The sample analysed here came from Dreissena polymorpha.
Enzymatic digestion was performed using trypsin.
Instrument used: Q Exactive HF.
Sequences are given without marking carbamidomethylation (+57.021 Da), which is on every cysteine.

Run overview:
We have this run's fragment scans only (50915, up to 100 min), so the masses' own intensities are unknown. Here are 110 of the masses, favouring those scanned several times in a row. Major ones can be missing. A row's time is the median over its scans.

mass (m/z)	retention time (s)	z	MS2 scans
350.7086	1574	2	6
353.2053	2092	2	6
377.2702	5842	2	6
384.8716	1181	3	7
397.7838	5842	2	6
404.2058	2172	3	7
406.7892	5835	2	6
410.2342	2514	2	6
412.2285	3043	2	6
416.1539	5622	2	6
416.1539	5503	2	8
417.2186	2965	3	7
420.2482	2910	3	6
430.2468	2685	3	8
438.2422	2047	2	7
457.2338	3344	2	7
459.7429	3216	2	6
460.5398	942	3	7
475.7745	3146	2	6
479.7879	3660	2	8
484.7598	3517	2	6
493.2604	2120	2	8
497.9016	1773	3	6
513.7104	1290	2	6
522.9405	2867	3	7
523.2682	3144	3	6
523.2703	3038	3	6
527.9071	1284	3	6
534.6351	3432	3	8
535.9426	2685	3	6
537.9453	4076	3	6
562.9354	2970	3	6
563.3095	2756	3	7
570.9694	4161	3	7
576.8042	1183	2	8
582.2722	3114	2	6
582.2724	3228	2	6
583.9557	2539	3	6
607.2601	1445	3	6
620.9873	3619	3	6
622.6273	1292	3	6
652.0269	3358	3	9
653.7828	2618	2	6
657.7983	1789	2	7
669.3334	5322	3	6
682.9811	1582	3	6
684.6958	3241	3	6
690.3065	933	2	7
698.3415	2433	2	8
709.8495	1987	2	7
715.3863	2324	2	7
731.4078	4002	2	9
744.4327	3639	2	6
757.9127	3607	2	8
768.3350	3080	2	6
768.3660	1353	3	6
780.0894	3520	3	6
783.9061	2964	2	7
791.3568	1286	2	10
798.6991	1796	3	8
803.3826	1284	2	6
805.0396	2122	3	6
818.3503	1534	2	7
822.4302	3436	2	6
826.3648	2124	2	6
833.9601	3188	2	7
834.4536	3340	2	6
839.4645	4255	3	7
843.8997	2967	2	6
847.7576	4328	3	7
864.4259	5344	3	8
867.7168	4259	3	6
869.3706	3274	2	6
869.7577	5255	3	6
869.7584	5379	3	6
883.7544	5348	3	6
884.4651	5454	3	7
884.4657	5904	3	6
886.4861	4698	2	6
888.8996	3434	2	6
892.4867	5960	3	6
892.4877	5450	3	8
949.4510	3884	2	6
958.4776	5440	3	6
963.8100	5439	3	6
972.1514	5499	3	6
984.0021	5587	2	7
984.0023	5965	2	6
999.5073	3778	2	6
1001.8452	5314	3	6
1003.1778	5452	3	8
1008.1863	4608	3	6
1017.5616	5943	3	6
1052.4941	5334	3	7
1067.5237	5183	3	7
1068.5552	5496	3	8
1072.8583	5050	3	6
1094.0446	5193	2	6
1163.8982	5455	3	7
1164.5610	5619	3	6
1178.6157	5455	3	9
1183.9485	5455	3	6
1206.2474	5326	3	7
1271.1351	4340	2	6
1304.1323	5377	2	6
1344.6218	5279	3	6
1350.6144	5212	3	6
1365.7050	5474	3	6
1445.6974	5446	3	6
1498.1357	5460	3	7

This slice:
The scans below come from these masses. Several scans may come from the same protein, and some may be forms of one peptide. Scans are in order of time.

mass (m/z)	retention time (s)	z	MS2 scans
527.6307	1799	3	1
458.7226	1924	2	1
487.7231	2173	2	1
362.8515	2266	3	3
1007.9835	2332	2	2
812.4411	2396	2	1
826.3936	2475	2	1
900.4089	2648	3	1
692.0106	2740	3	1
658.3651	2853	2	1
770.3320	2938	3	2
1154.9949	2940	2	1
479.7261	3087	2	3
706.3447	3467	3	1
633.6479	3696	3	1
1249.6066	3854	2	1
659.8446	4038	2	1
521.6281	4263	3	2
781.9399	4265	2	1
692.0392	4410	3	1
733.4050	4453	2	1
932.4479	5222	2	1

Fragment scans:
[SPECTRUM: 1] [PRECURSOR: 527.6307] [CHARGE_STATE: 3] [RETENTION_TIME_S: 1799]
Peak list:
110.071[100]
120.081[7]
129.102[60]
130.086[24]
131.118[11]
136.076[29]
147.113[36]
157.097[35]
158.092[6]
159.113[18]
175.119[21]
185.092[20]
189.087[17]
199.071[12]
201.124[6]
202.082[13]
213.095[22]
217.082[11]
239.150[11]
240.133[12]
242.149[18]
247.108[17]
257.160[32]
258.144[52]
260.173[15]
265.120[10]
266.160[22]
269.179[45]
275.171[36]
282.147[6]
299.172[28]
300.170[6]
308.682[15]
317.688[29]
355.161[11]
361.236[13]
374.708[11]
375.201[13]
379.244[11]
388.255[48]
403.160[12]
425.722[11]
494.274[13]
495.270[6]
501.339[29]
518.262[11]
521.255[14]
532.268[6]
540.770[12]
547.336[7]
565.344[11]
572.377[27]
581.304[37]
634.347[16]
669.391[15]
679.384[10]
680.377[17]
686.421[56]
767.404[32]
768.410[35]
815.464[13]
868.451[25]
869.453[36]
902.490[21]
Identified fragments:
y1 +K	147.113
y2 +Q	275.171
y3 +L	388.255
y4 +L	501.339
y5 +A	572.377
y6 +N	686.421
y7 +E	815.464
y8 +S	902.490
b2 +HK	266.160
b3 +I	379.244
b5 +SV	565.344
b6 +N	679.384
b10++	540.770
y1-H2O	129.102
y1-NH3	130.086
y2-H2O	257.160
y2-NH3	258.144
y6-NH3	669.391
b3-H2O	361.236
b5-H2O	547.336
b7-H2O++	374.708
b7-NH3++	375.201
b10-NH3++	532.268
int SE-CO	189.087
int SE-H2O	199.071
int IS	201.124
int NS	202.082
int SE	217.082
int LQ	242.149
int NAL	299.172
imm. H	110.071
Peptide matches:
* HKISVNSENALLQK (very high, 99%)
Source protein: NTR domain-containing protein (DPMN_128611, A0A9D4JWL6)

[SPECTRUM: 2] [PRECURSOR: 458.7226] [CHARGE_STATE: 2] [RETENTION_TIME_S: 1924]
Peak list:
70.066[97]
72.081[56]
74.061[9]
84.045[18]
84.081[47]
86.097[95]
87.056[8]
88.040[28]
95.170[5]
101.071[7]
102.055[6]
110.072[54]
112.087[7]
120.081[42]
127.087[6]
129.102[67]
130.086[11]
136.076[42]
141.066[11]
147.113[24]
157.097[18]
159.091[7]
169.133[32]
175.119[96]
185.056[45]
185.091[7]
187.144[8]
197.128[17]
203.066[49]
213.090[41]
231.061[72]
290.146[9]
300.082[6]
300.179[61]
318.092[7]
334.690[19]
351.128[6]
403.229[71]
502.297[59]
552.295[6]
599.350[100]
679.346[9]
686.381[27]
Identified fragments:
y1 +R	175.119
y2 +D	290.146
y3 +L	403.229
y4 +V	502.297
y5 +P	599.350
y5++	300.179
y6 +S	686.381
b2 +DD	231.061
b3 +S	318.092
y6-H2O++	334.690
b3-H2O	300.082
a1	88.040
a2	203.066
int SP-CO	157.097
int PV-CO	169.133
int SP	185.091
int PV	197.128
imm. P	70.066
imm. V	72.081
imm. L/I	86.097
imm. R-NH3	112.087
Peptide matches:
* DDSPVLDR (very high, 99%)
Source protein: NTR domain-containing protein (DPMN_128611, A0A9D4JWL6)

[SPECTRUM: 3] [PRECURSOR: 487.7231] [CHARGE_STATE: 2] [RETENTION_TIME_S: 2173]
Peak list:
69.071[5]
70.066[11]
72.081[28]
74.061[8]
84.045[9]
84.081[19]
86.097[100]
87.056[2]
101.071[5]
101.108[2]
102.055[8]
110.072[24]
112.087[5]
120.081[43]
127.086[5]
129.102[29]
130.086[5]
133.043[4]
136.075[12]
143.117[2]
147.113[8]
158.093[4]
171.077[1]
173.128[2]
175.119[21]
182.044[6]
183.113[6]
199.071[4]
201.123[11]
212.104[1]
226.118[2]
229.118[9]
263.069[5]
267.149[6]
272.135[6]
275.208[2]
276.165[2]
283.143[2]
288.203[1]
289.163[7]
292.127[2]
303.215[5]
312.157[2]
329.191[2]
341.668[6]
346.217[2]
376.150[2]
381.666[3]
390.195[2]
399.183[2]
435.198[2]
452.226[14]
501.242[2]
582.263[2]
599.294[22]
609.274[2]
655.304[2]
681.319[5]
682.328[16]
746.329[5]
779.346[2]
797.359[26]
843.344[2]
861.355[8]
Identified fragments:
y1 +R	175.119
y2 +N	289.163
y3 +Y	452.226
y4 +F	599.294
y5 +M[Oxidation]	746.329
y6 +D	861.355
b2 +ID	229.118
b3 +M[Oxidation]	376.150
y1-NH3	158.093
y2-NH3	272.135
y3-NH3	435.198
y4-NH3	582.263
y5-CH4SO	682.328
y6-CH4SO	797.359
y6-H2O	843.344
b3-CH4SO	312.157
a2	201.123
int DM[Oxidation]	263.069
imm. L/I	86.097
imm. N	87.056
imm. R-NH3	112.087
imm. F	120.081
imm. Y	136.075
Peptide matches:
* IDM[Oxidation]FYNR (very high, 99%)
Source protein: NTR domain-containing protein (DPMN_128611, A0A9D4JWL6)

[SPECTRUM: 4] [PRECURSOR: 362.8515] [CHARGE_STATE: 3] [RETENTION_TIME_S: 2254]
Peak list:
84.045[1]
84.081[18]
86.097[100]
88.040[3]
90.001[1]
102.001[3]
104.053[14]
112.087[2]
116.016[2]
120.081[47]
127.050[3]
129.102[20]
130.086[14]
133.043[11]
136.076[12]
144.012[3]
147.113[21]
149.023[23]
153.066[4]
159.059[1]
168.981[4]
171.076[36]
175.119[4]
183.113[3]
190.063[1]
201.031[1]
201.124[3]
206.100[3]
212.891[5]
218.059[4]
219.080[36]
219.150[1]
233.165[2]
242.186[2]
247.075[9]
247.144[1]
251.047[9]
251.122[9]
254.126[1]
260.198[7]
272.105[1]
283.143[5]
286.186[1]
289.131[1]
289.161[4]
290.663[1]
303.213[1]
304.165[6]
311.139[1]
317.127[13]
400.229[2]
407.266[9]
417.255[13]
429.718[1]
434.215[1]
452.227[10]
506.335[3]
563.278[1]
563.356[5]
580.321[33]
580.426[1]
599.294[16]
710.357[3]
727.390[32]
Identified fragments:
y1 +K	147.113
y2 +R	303.213
y3 +N	417.255
y4 +Y	580.321
y4++	290.663
y5 +F	727.390
y6++ +M	429.718
y1-H2O	129.102
y1-NH3	130.086
y2-NH3	286.186
y3-NH3	400.229
y5-NH3	710.357
a2	201.124
int DM-CO	219.080
int DM	247.075
int FY-CO	283.143
int FY	311.139
int YNR	434.215
imm. K-NH3	84.081
imm. L/I	86.097
imm. D	88.040
imm. M	104.053
imm. R-NH3	112.087
imm. F	120.081
imm. Y	136.076
Peptide matches:
* IDMFYNRK (very high, 99%)
Source protein: NTR domain-containing protein (DPMN_128611, A0A9D4JWL6)

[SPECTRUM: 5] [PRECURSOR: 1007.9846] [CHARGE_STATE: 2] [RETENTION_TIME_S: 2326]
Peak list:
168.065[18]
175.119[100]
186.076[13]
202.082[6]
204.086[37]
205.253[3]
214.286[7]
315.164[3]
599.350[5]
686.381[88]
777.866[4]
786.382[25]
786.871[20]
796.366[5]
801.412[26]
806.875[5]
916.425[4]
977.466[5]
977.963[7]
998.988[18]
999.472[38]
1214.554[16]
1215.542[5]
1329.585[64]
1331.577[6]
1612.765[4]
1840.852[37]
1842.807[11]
Against scan 2, the neutral mass is about 1098.52 Da heavier. Shared peaks include that scan's y1, y5 and y6. Moved by the same mass: scan 2's b2 to 1329.585 (b12 here).
Identified fragments:
y1 +R	175.119
y5	599.350
y6 +S	686.381
y7 +D	801.412
y8 +D	916.425
y14++	786.382
b2 +SN	202.082
b3 +L	315.164
b8	796.366
b11 +FRD	1214.554
b12 +D	1329.585
b15++ +SPV	806.875
b17 +LD	1840.852
y14-NH3++	777.866
prec-H2O++	998.988
prec-NH3++	999.472
Peptide matches:
* SNLEGTGHFRDDSPVLDR (very high, 99%)
Source protein: NTR domain-containing protein (DPMN_128611, A0A9D4JWL6)

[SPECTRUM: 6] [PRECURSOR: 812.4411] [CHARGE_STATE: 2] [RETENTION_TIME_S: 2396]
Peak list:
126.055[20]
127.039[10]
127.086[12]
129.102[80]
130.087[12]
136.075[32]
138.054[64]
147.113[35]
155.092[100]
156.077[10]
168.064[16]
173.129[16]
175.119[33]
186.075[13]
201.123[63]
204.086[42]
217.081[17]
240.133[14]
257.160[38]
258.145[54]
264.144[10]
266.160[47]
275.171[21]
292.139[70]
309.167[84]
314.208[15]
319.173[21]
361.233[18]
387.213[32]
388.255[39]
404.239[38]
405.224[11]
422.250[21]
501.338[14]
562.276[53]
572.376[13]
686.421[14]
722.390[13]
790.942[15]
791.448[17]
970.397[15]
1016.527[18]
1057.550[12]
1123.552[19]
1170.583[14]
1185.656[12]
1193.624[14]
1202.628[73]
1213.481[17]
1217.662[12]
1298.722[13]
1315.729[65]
Compared with scan 1, this peptide measures about 43.00 Da heavier. Recurring here: scan 1's y1, y2, y3, y4, y5 and y6. Shifted by that mass, divided by the ion's charge: scan 1's b3 to 422.250, b6 to 722.390, b10++ to 562.276.
Identified fragments:
y1 +K	147.113
y2 +Q	275.171
y3 +L	388.255
y4 +L	501.338
y5 +A	572.376
y6 +N	686.421
y9 +NSE	1016.527
y11 +SV	1202.628
y12 +I	1315.729
b2 +HK[Carbamyl]	309.167
b3 +I	422.250
b6 +SVN	722.390
b7++ +S	405.224
b10 +ENA	1123.552
b10++	562.276
y1-H2O	129.102
y1-NH3	130.087
y2-H2O	257.160
y2-NH3	258.145
b2-NH3	292.139
b3-H2O	404.239
int IS-CO	173.129
int IS	201.123
int SE	217.081
Peptide matches:
* HK[Carbamyl]ISVNSENALLQK (moderate, 80%)
* [Carbamyl]-HKISVNSENALLQK (very low, 5%)
* none of these (very low, 15%)
The site of the modification is ambiguous.
Source protein: NTR domain-containing protein (DPMN_128611, A0A9D4JWL6)

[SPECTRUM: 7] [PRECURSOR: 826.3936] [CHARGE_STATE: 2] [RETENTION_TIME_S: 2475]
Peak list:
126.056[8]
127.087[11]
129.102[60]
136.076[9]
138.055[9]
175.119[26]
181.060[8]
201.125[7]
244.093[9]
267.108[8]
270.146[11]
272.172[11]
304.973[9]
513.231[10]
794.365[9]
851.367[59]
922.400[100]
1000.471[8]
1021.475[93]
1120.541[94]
Identified fragments:
y1 +R	175.119
y8	851.367
y9 +A	922.400
y10 +V	1021.475
y11 +V	1120.541
b3 +AGD	244.093
b6-H2O	513.231
int SI	201.125
Peptide matches:
* AGDSSIVVAGGQESMSR via the M+1 peak (high, 90%)
Source protein: Acetyl-CoA acetyltransferase (DPMN_042379, A0A9D4HYQ9)

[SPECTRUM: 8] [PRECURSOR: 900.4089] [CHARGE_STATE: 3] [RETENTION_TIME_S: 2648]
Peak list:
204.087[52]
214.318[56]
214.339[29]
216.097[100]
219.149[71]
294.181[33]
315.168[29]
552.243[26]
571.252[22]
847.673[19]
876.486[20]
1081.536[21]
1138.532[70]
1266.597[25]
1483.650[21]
Identified fragments:
y2 +FK	294.181
y11	1138.532
y13 +GA	1266.597
y15 +GC	1483.650
b9++	552.243
a2	219.149
int TN	216.097
Peptide matches:
* VFKEM[Oxidation]EAHDLGCGAGGGTNSEEIFK (high, 90%)
Source protein: NTR domain-containing protein (DPMN_128611, A0A9D4JWL6)

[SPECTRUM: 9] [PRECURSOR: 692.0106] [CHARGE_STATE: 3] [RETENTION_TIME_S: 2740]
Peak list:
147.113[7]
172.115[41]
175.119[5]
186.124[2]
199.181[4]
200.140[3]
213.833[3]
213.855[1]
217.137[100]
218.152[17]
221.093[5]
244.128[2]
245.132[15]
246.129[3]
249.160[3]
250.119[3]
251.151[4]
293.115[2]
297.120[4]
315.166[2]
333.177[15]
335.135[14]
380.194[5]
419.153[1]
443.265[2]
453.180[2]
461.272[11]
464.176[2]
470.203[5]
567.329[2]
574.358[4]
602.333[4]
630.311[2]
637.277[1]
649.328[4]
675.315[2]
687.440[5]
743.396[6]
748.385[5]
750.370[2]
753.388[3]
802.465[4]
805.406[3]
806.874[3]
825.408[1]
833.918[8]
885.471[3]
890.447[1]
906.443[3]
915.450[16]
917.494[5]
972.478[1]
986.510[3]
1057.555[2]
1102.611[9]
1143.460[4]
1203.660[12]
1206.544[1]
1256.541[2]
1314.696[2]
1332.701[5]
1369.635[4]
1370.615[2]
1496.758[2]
Identified fragments:
y1 +K	147.113
y2 +A	218.152
y3 +D	333.177
y4 +K	461.272
y5 +I	574.358
y6 +L	687.440
y7 +D	802.465
y8 +D	917.494
y10 +GK	1102.611
y11 +T	1203.660
y11++	602.333
y12 +E	1332.701
y13++ +Y	748.385
y14++ +N	805.406
y15++ +G	833.918
y16++ +Y	915.450
b2 +MI	245.132
y2-H2O	200.140
y3-H2O	315.166
y4-H2O	443.265
y12-H2O	1314.696
y15-NH3++	825.408
y16-H2O++	906.443
a2	217.137
int GK	186.124
int YG	221.093
int KD	244.128
int YE	293.115
int YGN	335.135
int GNYE	464.176
Peptide matches:
* MIYGNYETGKDDLIKDAK (very high, 99%)
Source protein: glutathione transferase (DPMN_049577, A0A9D4CEL0)

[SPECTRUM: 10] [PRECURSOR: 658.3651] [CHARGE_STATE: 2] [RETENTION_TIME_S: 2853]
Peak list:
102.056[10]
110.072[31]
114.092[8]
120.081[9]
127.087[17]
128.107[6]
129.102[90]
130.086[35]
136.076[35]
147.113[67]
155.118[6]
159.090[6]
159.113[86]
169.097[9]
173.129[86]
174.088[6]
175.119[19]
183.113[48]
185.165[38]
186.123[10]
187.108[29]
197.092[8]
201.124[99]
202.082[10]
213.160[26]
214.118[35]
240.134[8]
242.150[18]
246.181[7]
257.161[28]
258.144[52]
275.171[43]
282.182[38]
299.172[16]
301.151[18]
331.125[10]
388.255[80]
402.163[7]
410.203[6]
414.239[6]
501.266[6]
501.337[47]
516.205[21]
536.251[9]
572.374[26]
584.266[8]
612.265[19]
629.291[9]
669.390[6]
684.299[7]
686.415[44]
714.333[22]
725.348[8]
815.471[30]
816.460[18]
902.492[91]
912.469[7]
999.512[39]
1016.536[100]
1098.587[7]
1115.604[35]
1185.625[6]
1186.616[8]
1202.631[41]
Compared with scan 1, the neutral mass is about 265.15 Da lighter. Shared peaks include that scan's y1, y2, y3, y4, y5, y6, y7 and y8. Shifted by that mass: scan 1's b6 to 414.239 (b4 here).
Identified fragments:
y1 +K	147.113
y2 +Q	275.171
y3 +L	388.255
y4 +L	501.337
y5 +A	572.374
y6 +N	686.415
y7 +E	815.471
y8 +S	902.492
y9 +N	1016.536
y10 +V	1115.604
y11 +S	1202.631
b2 +IS	201.124
b4 +VN	414.239
b5 +S	501.266
y1-H2O	129.102
y1-NH3	130.086
y2-H2O	257.161
y2-NH3	258.144
y6-NH3	669.390
y9-NH3	999.512
y10-NH3	1098.587
y11-NH3	1185.625
b2-H2O	183.113
b3-H2O	282.182
a2	173.129
int SV-CO	159.113
int SV-H2O	169.097
int NS-CO	174.088
int VN-CO	186.123
int SV	187.108
int NS	202.082
int VN	214.118
int LQ	242.150
int NAL	299.172
int SVN	301.151
int NSE	331.125
int SENA	402.163
imm. E	102.056
Peptide matches:
* ISVNSENALLQK (very high, 99%)
Source protein: NTR domain-containing protein (DPMN_128611, A0A9D4JWL6)

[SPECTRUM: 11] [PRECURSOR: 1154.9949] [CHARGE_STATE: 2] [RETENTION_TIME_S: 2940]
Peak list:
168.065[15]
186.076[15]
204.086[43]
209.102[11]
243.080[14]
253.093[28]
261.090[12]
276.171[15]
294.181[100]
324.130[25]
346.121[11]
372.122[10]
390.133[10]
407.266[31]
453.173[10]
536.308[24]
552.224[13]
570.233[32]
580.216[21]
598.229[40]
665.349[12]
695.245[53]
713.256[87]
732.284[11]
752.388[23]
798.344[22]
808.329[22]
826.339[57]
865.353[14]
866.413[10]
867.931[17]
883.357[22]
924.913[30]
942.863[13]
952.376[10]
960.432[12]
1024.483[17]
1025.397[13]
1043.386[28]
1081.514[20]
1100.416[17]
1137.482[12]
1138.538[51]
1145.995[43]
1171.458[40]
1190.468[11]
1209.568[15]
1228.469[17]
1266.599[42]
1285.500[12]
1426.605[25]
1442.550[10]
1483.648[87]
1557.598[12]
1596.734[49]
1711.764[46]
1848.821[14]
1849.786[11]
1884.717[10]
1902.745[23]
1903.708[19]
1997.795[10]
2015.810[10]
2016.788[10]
Compared with scan 8, the neutral mass is about 390.23 Da lighter. Shared peaks include that scan's y2, y11, y13 and y15.
Identified fragments:
y2 +FK	294.181
y3 +I	407.266
y4 +E	536.308
y5 +E	665.349
y6 +S	752.388
y9 +GTN	1024.483
y10 +G	1081.514
y11 +G	1138.538
y12 +A	1209.568
y13 +G	1266.599
y15 +GC	1483.648
y16 +L	1596.734
y17 +D	1711.764
y18 +H	1848.821
y18++	924.913
y19++ +A	960.432
b2 +EM	261.090
b3 +E	390.133
b5 +AH	598.229
b6 +D	713.256
b7 +L	826.339
b8 +G	883.357
b9 +C	1043.386
b10 +G	1100.416
b11 +A	1171.458
b12 +G	1228.469
b13 +G	1285.500
b16 +GTN	1557.598
b19 +SEE	1902.745
b20 +I	2015.810
y2-H2O	276.171
b2-H2O	243.080
b3-H2O	372.122
b5-H2O	580.216
b6-H2O	695.245
b7-H2O	808.329
b8-H2O	865.353
b19-H2O	1884.717
b19-H2O++	942.863
b20-H2O	1997.795
a5	570.233
a7	798.344
prec-H2O++	1145.995
int AH	209.102
int HD	253.093
int AHD	324.130
int GCGA	346.121
int EAHD	453.173
Peptide matches:
* EMEAHDLGCGAGGGTNSEEIFK (very high, 99%)
Source protein: NTR domain-containing protein (DPMN_128611, A0A9D4JWL6)

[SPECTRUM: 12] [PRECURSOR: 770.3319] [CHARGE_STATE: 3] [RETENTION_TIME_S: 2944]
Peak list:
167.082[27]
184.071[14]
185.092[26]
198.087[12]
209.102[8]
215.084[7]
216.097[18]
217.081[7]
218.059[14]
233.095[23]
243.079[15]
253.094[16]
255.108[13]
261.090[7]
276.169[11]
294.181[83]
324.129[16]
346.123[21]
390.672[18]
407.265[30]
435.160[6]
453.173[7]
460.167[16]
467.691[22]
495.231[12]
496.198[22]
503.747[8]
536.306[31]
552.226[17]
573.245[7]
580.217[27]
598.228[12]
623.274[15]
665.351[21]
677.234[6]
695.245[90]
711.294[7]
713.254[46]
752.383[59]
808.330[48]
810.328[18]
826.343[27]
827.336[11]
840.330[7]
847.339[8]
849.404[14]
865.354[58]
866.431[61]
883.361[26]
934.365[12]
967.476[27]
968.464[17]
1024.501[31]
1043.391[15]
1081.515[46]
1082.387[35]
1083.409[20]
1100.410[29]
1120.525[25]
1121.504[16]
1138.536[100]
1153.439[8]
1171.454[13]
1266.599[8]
The same neutral mass as scan 11, at another charge and at about the same time. Recurring here: that scan's y3, y4, y5, y6, y9, y10, y11 and y13.
Identified fragments:
y2 +FK	294.181
y3 +I	407.265
y4 +E	536.306
y5 +E	665.351
y6 +S	752.383
y7 +N	866.431
y8 +T	967.476
y9 +G	1024.501
y10 +G	1081.515
y11 +G	1138.536
y13 +GA	1266.599
b2 +EM	261.090
b5 +EAH	598.228
b6 +D	713.254
b7 +L	826.343
b8 +G	883.361
b9 +C	1043.391
b10 +G	1100.410
b11 +A	1171.454
y2-H2O	276.169
y7-NH3	849.404
y9-H2O++	503.747
y11-H2O	1120.525
y11-NH3	1121.504
b2-H2O	243.079
b5-H2O	580.217
b6-H2O	695.245
b7-H2O	808.330
b8-H2O	865.354
b11-H2O	1153.439
a2	233.095
int TN-H2O	198.087
int AH	209.102
int TN	216.097
int SE	217.081
int GC	218.059
int HD	253.094
int AHD	324.129
int SEE	346.123
int EAHD	453.173
int NSEE	460.167
Peptide matches:
* EMEAHDLGCGAGGGTNSEEIFK (very high, 99%)
Source protein: NTR domain-containing protein (DPMN_128611, A0A9D4JWL6)

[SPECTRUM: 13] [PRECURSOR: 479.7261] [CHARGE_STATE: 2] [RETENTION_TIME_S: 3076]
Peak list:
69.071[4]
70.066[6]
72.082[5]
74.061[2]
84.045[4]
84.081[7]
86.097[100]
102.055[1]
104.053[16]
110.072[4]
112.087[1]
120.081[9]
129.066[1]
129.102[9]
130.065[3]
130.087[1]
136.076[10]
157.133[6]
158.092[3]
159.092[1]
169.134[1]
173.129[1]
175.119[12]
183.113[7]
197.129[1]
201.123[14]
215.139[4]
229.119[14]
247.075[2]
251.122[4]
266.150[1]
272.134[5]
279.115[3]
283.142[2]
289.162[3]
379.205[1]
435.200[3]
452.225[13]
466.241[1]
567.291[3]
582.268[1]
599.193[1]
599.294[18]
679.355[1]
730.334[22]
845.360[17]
Relative to scan 3, the neutral mass is about 15.99 Da lighter. Recurring here: that scan's b2, y1, y2, y3 and y4. Moved by the same mass: scan 3's y5 to 730.334, y6 to 845.360.
Identified fragments:
y1 +R	175.119
y2 +N	289.162
y3 +Y	452.225
y4 +F	599.294
y5 +M	730.334
y6 +D	845.360
b2 +ID	229.119
y1-NH3	158.092
y2-NH3	272.134
y3-NH3	435.200
y4-NH3	582.268
a2	201.123
int DM	247.075
int MF-CO	251.122
int MF	279.115
imm. L/I	86.097
imm. M	104.053
imm. R-NH3	112.087
imm. F	120.081
imm. Y	136.076
Peptide matches:
* IDMFYNR (very high, 99%)
Source protein: NTR domain-containing protein (DPMN_128611, A0A9D4JWL6)

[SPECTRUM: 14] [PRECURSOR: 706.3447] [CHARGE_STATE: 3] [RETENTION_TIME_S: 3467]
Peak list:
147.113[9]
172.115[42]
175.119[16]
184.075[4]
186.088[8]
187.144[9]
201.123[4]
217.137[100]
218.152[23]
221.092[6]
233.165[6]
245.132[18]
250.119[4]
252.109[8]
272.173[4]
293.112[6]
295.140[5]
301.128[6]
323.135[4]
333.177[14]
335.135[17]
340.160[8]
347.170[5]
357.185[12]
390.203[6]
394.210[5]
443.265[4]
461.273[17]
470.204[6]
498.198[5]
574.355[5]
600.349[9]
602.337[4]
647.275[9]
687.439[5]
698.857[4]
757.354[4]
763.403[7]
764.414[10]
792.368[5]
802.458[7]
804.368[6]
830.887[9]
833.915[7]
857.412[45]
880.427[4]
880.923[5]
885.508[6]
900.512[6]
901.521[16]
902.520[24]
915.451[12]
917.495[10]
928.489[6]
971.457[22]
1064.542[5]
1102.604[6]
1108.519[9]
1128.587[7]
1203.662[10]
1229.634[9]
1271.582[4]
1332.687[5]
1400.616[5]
Identified fragments: no assignments
Peptide matches: unidentified

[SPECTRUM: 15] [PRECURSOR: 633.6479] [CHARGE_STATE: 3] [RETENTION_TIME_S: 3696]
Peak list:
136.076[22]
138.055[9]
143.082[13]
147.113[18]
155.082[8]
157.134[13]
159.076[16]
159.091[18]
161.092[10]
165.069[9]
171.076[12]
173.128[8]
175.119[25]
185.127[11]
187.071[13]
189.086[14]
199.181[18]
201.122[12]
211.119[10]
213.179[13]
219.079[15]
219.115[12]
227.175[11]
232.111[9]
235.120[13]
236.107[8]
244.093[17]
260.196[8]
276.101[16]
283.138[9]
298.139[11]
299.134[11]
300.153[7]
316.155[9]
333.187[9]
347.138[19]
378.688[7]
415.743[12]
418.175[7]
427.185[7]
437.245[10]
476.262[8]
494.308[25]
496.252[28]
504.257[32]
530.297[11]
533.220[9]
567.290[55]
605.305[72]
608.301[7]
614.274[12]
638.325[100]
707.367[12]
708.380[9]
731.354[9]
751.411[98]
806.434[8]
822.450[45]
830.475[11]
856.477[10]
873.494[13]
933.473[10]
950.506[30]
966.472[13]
Identified fragments:
y1 +R	175.119
y3 +SA	333.187
y4 +Y	496.252
y5 +A	567.290
y6 +A	638.325
y7 +L	751.411
y8 +A	822.450
y9 +Q	950.506
b2 +ST	189.086
b5 +QDT	533.220
b7 +VV	731.354
y9-NH3	933.473
b2-H2O	171.076
b3-H2O	299.134
b6-H2O	614.274
a2	161.092
int AA	143.082
int AL-CO	157.134
int SA	159.076
int TV-CO	173.128
int AL	185.127
int TV	201.122
int AM[Oxidation]	219.079
int QD	244.093
int M[Oxidation]Q	276.101
int AM[Oxidation]Q	347.138
int AM[Oxidation]QA	418.175
imm. Y	136.076
Peptide matches:
* STQDTVVAM[Oxidation]QALAAYSAR (very high, 99%)
Source protein: NTR domain-containing protein (DPMN_128611, A0A9D4JWL6)

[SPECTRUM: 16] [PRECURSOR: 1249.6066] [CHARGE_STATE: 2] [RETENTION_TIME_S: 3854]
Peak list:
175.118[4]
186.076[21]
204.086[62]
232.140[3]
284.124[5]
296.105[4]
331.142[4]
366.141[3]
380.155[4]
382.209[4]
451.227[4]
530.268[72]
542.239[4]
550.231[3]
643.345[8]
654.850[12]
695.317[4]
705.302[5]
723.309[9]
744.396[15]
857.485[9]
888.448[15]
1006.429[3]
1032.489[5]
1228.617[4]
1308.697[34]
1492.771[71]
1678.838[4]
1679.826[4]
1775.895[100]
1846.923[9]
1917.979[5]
Identified fragments:
y1 +R	175.118
y2 +G	232.140
y5 +PSN	530.268
y6 +L	643.345
y7 +T	744.396
y8 +I	857.485
y12	1308.697
y12++	654.850
y14 +PS	1492.771
y16 +GE	1678.838
y17 +P	1775.895
y17++	888.448
y18 +A	1846.923
y19 +A	1917.979
b3 +GLC	331.142
b7	723.309
b10 +PGE	1006.429
b7-H2O	705.302
a7	695.317
int PGE	284.124
Peptide matches:
* GLCYSAAPGEPSPPQEITLPSNGR (very high, 99%)
Source protein: NTR domain-containing protein (DPMN_128611, A0A9D4JWL6)

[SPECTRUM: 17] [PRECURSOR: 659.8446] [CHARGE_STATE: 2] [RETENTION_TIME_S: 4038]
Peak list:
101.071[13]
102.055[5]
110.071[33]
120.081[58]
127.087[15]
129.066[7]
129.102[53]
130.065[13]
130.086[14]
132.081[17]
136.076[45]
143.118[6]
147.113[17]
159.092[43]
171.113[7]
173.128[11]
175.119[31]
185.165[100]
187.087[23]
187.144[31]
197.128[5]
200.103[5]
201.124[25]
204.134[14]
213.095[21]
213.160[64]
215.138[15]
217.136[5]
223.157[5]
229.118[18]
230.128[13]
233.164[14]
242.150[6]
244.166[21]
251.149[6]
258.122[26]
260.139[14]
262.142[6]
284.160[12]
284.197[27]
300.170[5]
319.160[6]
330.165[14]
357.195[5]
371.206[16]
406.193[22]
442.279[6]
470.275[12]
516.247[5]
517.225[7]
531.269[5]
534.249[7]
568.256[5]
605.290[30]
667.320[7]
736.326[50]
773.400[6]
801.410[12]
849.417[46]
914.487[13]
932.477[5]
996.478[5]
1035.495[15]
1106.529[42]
Identified fragments:
y1 +K	147.113
y2 +G	204.134
y3 +D	319.160
y4 +S	406.193
y5 +Q	534.249
y6 +A	605.290
y7 +M	736.326
y8 +L	849.417
y9 +W	1035.495
y10 +A	1106.529
b2 +IV	213.160
b3 +A	284.197
b4 +W	470.275
y1-H2O	129.102
y1-NH3	130.086
y5-H2O	516.247
y5-NH3	517.225
a2	185.165
a4	442.279
int VA-CO	143.118
int VA	171.113
int AQ	200.103
int AW-CO	230.128
int AW	258.122
int WL	300.170
int AWL	371.206
imm. Q	101.071
imm. W	159.092
Peptide matches:
* IVAWLMAQSDGK (very high, 99%)
Source protein: NTR domain-containing protein (DPMN_128611, A0A9D4JWL6)

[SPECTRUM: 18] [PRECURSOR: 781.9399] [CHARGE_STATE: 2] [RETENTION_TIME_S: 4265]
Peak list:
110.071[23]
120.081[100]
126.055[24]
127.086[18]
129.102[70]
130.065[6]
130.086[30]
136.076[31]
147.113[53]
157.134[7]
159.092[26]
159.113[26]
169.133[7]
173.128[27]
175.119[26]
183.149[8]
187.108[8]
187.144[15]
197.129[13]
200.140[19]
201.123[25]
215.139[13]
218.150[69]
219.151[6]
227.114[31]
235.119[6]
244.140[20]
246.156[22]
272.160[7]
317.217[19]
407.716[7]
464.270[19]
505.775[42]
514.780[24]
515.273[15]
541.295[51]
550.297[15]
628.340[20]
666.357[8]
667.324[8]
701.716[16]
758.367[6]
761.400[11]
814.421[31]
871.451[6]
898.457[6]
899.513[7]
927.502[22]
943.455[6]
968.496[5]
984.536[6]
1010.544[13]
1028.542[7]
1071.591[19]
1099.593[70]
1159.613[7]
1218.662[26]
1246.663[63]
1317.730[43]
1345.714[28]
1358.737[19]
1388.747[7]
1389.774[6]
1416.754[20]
Identified fragments:
y1 +K	147.113
y2 +A	218.150
y3 +V	317.217
b2 +SR	244.140
b6	628.340
b7 +W	814.421
b7++	407.716
b8 +L	927.502
b9 +T	1028.542
b9++	514.780
b10 +A	1099.593
b10++	550.297
b11 +F	1246.663
b12 +V	1345.714
b13 +A	1416.754
y1-H2O	129.102
y1-NH3	130.086
y2-H2O	200.140
y2-NH3	201.123
b2-NH3	227.114
b9-H2O	1010.544
b9-H2O++	505.775
b10-H2O++	541.295
a8	899.513
a10	1071.591
a11	1218.662
a12	1317.730
int LT-CO	187.144
int LT-H2O	197.129
int LT	215.139
imm. F	120.081
imm. W	159.092
y2 isotope	219.151
Peptide matches:
* SRPSSLWLTAFVAK (very high, 99%)
Source protein: NTR domain-containing protein (DPMN_128611, A0A9D4JWL6)

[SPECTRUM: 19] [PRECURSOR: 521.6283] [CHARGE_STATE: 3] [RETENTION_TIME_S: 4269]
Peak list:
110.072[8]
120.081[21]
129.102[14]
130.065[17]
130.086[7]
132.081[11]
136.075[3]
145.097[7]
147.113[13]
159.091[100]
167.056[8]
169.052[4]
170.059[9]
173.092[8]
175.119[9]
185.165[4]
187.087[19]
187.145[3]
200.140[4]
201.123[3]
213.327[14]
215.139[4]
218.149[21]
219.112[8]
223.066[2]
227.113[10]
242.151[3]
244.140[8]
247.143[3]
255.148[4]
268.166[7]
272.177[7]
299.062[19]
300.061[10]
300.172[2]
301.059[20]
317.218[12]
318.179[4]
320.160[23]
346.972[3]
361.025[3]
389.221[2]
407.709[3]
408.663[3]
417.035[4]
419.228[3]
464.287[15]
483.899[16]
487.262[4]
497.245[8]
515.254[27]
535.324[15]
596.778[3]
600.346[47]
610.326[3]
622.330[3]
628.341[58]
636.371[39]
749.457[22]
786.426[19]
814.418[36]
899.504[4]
The same neutral mass as scan 18, in a different charge state and at about the same time. Shared peaks include scan 18's b2, b6, b7, b7++, y1, y2 and y3.
Identified fragments:
y1 +K	147.113
y2 +A	218.149
y3 +V	317.218
y4 +F	464.287
y5 +A	535.324
y5++	268.166
y6 +T	636.371
y7 +L	749.457
b2 +SR	244.140
b5 +PSS	515.254
b6 +L	628.341
b7 +W	814.418
b7++	407.709
y1-H2O	129.102
y1-NH3	130.086
y2-H2O	200.140
y2-NH3	201.123
b2-NH3	227.113
b5-H2O	497.245
b6-H2O	610.326
a5	487.262
a6	600.346
a7	786.426
int TA-CO	145.097
int TA	173.092
int LT-CO	187.145
int LT	215.139
int AF	219.112
int FV	247.143
int LW-CO	272.177
int LW	300.172
int AFV	318.179
int TAF	320.160
int AFVA	389.221
int TAFV	419.228
imm. F	120.081
imm. W	159.091
Peptide matches:
* SRPSSLWLTAFVAK (very high, 99%)
Source protein: NTR domain-containing protein (DPMN_128611, A0A9D4JWL6)

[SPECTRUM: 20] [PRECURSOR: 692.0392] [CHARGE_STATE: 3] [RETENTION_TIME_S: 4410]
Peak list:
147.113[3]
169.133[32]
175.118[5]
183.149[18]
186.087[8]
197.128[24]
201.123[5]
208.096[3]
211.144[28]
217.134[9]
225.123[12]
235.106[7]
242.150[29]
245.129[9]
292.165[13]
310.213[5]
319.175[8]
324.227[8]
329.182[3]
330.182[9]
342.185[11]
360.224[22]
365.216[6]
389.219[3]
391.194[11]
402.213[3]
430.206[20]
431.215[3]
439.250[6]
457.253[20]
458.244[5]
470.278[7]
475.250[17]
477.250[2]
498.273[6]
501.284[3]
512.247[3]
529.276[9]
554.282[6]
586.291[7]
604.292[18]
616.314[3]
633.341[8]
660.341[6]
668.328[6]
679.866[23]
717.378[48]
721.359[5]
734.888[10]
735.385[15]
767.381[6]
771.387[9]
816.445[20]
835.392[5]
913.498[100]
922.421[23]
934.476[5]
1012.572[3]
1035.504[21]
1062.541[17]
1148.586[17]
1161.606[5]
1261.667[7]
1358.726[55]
Identified fragments:
y1 +K	147.113
y4 +GGV	360.224
y5 +D	475.250
y6 +E	604.292
y7 +I	717.378
y8 +V	816.445
y9 +P	913.498
y9++	457.253
y10 +V	1012.572
b2 +YK	292.165
b3 +P	389.219
b5 +LM	633.341
b8 +PFG	934.476
b9 +Q	1062.541
b10 +V	1161.606
y10-NH3++	498.273
b5-NH3	616.314
int PVI	310.213
int PLM	342.185
int PFGQ	430.206
int KPLM	470.278
int PFGQV	529.276
int PVIED	554.282
Peptide matches:
* YKPLMPFGQVPVIEDGGVK (very high, 99%)
Source protein: glutathione transferase (DPMN_049577, A0A9D4CEL0)

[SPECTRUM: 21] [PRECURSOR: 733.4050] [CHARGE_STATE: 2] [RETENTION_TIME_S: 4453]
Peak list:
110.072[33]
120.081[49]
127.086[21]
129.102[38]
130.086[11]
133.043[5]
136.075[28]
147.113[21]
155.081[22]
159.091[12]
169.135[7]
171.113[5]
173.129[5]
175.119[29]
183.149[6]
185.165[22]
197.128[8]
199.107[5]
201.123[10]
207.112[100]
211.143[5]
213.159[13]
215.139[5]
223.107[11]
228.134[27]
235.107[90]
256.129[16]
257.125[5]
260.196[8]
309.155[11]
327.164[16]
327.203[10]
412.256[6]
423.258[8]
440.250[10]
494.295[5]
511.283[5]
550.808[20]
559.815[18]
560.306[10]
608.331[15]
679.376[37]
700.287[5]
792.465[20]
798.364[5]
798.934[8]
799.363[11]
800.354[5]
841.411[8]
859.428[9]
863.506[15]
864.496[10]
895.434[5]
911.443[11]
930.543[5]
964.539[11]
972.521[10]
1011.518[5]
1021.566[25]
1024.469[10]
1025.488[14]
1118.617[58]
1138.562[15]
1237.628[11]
Identified fragments:
y1 +K	147.113
y2 +I	260.196
y3 +Y	423.258
y4 +A	494.295
y5 +N	608.331
y6 +A	679.376
y7 +I	792.465
y8 +A	863.506
y9 +T	964.539
y10 +G	1021.566
y10++	511.283
y11 +P	1118.617
y11++	559.815
b2 +SF	235.107
b10	972.521
y1-H2O	129.102
y1-NH3	130.086
y11-H2O++	550.808
a2	207.112
int PG-CO	127.086
int PG	155.081
int LP-CO	183.149
int LP	211.143
int PGT	256.129
int ANA	257.125
int PGTA	327.164
int PGTAI	440.250
imm. F	120.081
imm. Y	136.075
Peptide matches:
* SFLPGTAIANAYIK (very high, 99%)
Source protein: NTR domain-containing protein (DPMN_128611, A0A9D4JWL6)

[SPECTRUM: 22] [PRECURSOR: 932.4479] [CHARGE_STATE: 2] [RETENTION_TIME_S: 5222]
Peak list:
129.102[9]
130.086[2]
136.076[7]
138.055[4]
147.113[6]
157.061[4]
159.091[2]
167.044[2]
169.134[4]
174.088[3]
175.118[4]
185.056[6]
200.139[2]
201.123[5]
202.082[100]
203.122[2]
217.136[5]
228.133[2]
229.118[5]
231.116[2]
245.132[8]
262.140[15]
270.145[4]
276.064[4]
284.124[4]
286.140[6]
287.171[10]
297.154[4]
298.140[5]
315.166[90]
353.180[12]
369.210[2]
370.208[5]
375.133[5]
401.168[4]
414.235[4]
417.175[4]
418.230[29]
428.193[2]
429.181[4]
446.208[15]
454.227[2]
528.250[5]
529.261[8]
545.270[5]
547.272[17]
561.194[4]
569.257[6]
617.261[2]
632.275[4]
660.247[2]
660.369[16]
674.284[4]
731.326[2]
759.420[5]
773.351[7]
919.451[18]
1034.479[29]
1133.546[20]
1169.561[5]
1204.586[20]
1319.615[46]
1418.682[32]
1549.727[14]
Identified fragments:
y1 +K	147.113
y2 +D	262.140
y4 +GV	418.230
y5 +E	547.272
y7 +VL	759.420
y8 +C	919.451
y9 +D	1034.479
y10 +V	1133.546
y11 +A	1204.586
y12 +D	1319.615
y13 +V	1418.682
y14 +M	1549.727
b2 +SN	202.082
b3 +L	315.166
b4 +M	446.208
b5 +V	545.270
y1-H2O	129.102
y1-NH3	130.086
y5-H2O	529.261
b2-NH3	185.056
b3-H2O	297.154
b3-NH3	298.140
b4-H2O	428.193
b4-NH3	429.181
b5-NH3	528.250
a2	174.088
a3	287.171
int NL-CO	200.139
int MV-CO	203.122
int LM-CO	217.136
int NL	228.133
int MV	231.116
int LM	245.132
int DC	276.064
int VDA	286.140
int VDC	375.133
int DAVD	401.168
Peptide matches:
* SNLMVDAVDCVLEGVDK (very high, 99%)
Source protein: NTR domain-containing protein (DPMN_128611, A0A9D4JWL6)

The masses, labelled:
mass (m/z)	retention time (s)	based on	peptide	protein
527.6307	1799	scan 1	HKISVNSENALLQK	NTR domain-containing protein (A0A9D4JWL6)
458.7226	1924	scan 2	DDSPVLDR	NTR domain-containing protein (A0A9D4JWL6)
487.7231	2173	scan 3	IDM[Oxidation]FYNR	NTR domain-containing protein (A0A9D4JWL6)
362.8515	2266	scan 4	IDMFYNRK	NTR domain-containing protein (A0A9D4JWL6)
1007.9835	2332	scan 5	SNLEGTGHFRDDSPVLDR	NTR domain-containing protein (A0A9D4JWL6)
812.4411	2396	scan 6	HK[Carbamyl]ISVNSENALLQK (site uncertain)	NTR domain-containing protein (A0A9D4JWL6)
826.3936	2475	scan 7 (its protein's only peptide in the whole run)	AGDSSIVVAGGQESMSR via the M+1 peak	Acetyl-CoA acetyltransferase (A0A9D4HYQ9) (rests on one peptide)
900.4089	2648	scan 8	VFKEM[Oxidation]EAHDLGCGAGGGTNSEEIFK	NTR domain-containing protein (A0A9D4JWL6)
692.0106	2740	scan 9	MIYGNYETGKDDLIKDAK	glutathione transferase (A0A9D4CEL0)
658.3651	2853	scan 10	ISVNSENALLQK	NTR domain-containing protein (A0A9D4JWL6)
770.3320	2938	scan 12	EMEAHDLGCGAGGGTNSEEIFK	NTR domain-containing protein (A0A9D4JWL6)
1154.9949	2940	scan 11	EMEAHDLGCGAGGGTNSEEIFK	NTR domain-containing protein (A0A9D4JWL6)
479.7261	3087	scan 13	IDMFYNR	NTR domain-containing protein (A0A9D4JWL6)
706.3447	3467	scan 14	not assigned	-
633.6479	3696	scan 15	STQDTVVAM[Oxidation]QALAAYSAR	NTR domain-containing protein (A0A9D4JWL6)
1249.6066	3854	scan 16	GLCYSAAPGEPSPPQEITLPSNGR	NTR domain-containing protein (A0A9D4JWL6)
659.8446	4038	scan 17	IVAWLMAQSDGK	NTR domain-containing protein (A0A9D4JWL6)
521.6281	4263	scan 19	SRPSSLWLTAFVAK	NTR domain-containing protein (A0A9D4JWL6)
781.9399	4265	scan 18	SRPSSLWLTAFVAK	NTR domain-containing protein (A0A9D4JWL6)
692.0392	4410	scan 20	YKPLMPFGQVPVIEDGGVK	glutathione transferase (A0A9D4CEL0)
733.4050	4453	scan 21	SFLPGTAIANAYIK	NTR domain-containing protein (A0A9D4JWL6)
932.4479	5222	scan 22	SNLMVDAVDCVLEGVDK	NTR domain-containing protein (A0A9D4JWL6)

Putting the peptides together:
- Scans 1, 2, 3, 4, 5, 6, 8, 10, 11, 12, 13, 15, 16, 17, 18, 19, 21 and 22: 14 peptides of NTR domain-containing protein (DPMN_128611, A0A9D4JWL6). These scans cover residues 74-98, 351-374, 469-499, 566-579, 607-624, 752-763, 768-785, 804-817 and 844-851 of its 1228 residues.
- Scans 9 and 20: 2 peptides of glutathione transferase (DPMN_049577, A0A9D4CEL0). These scans cover residues 209-227 and 273-290 of its 373 residues.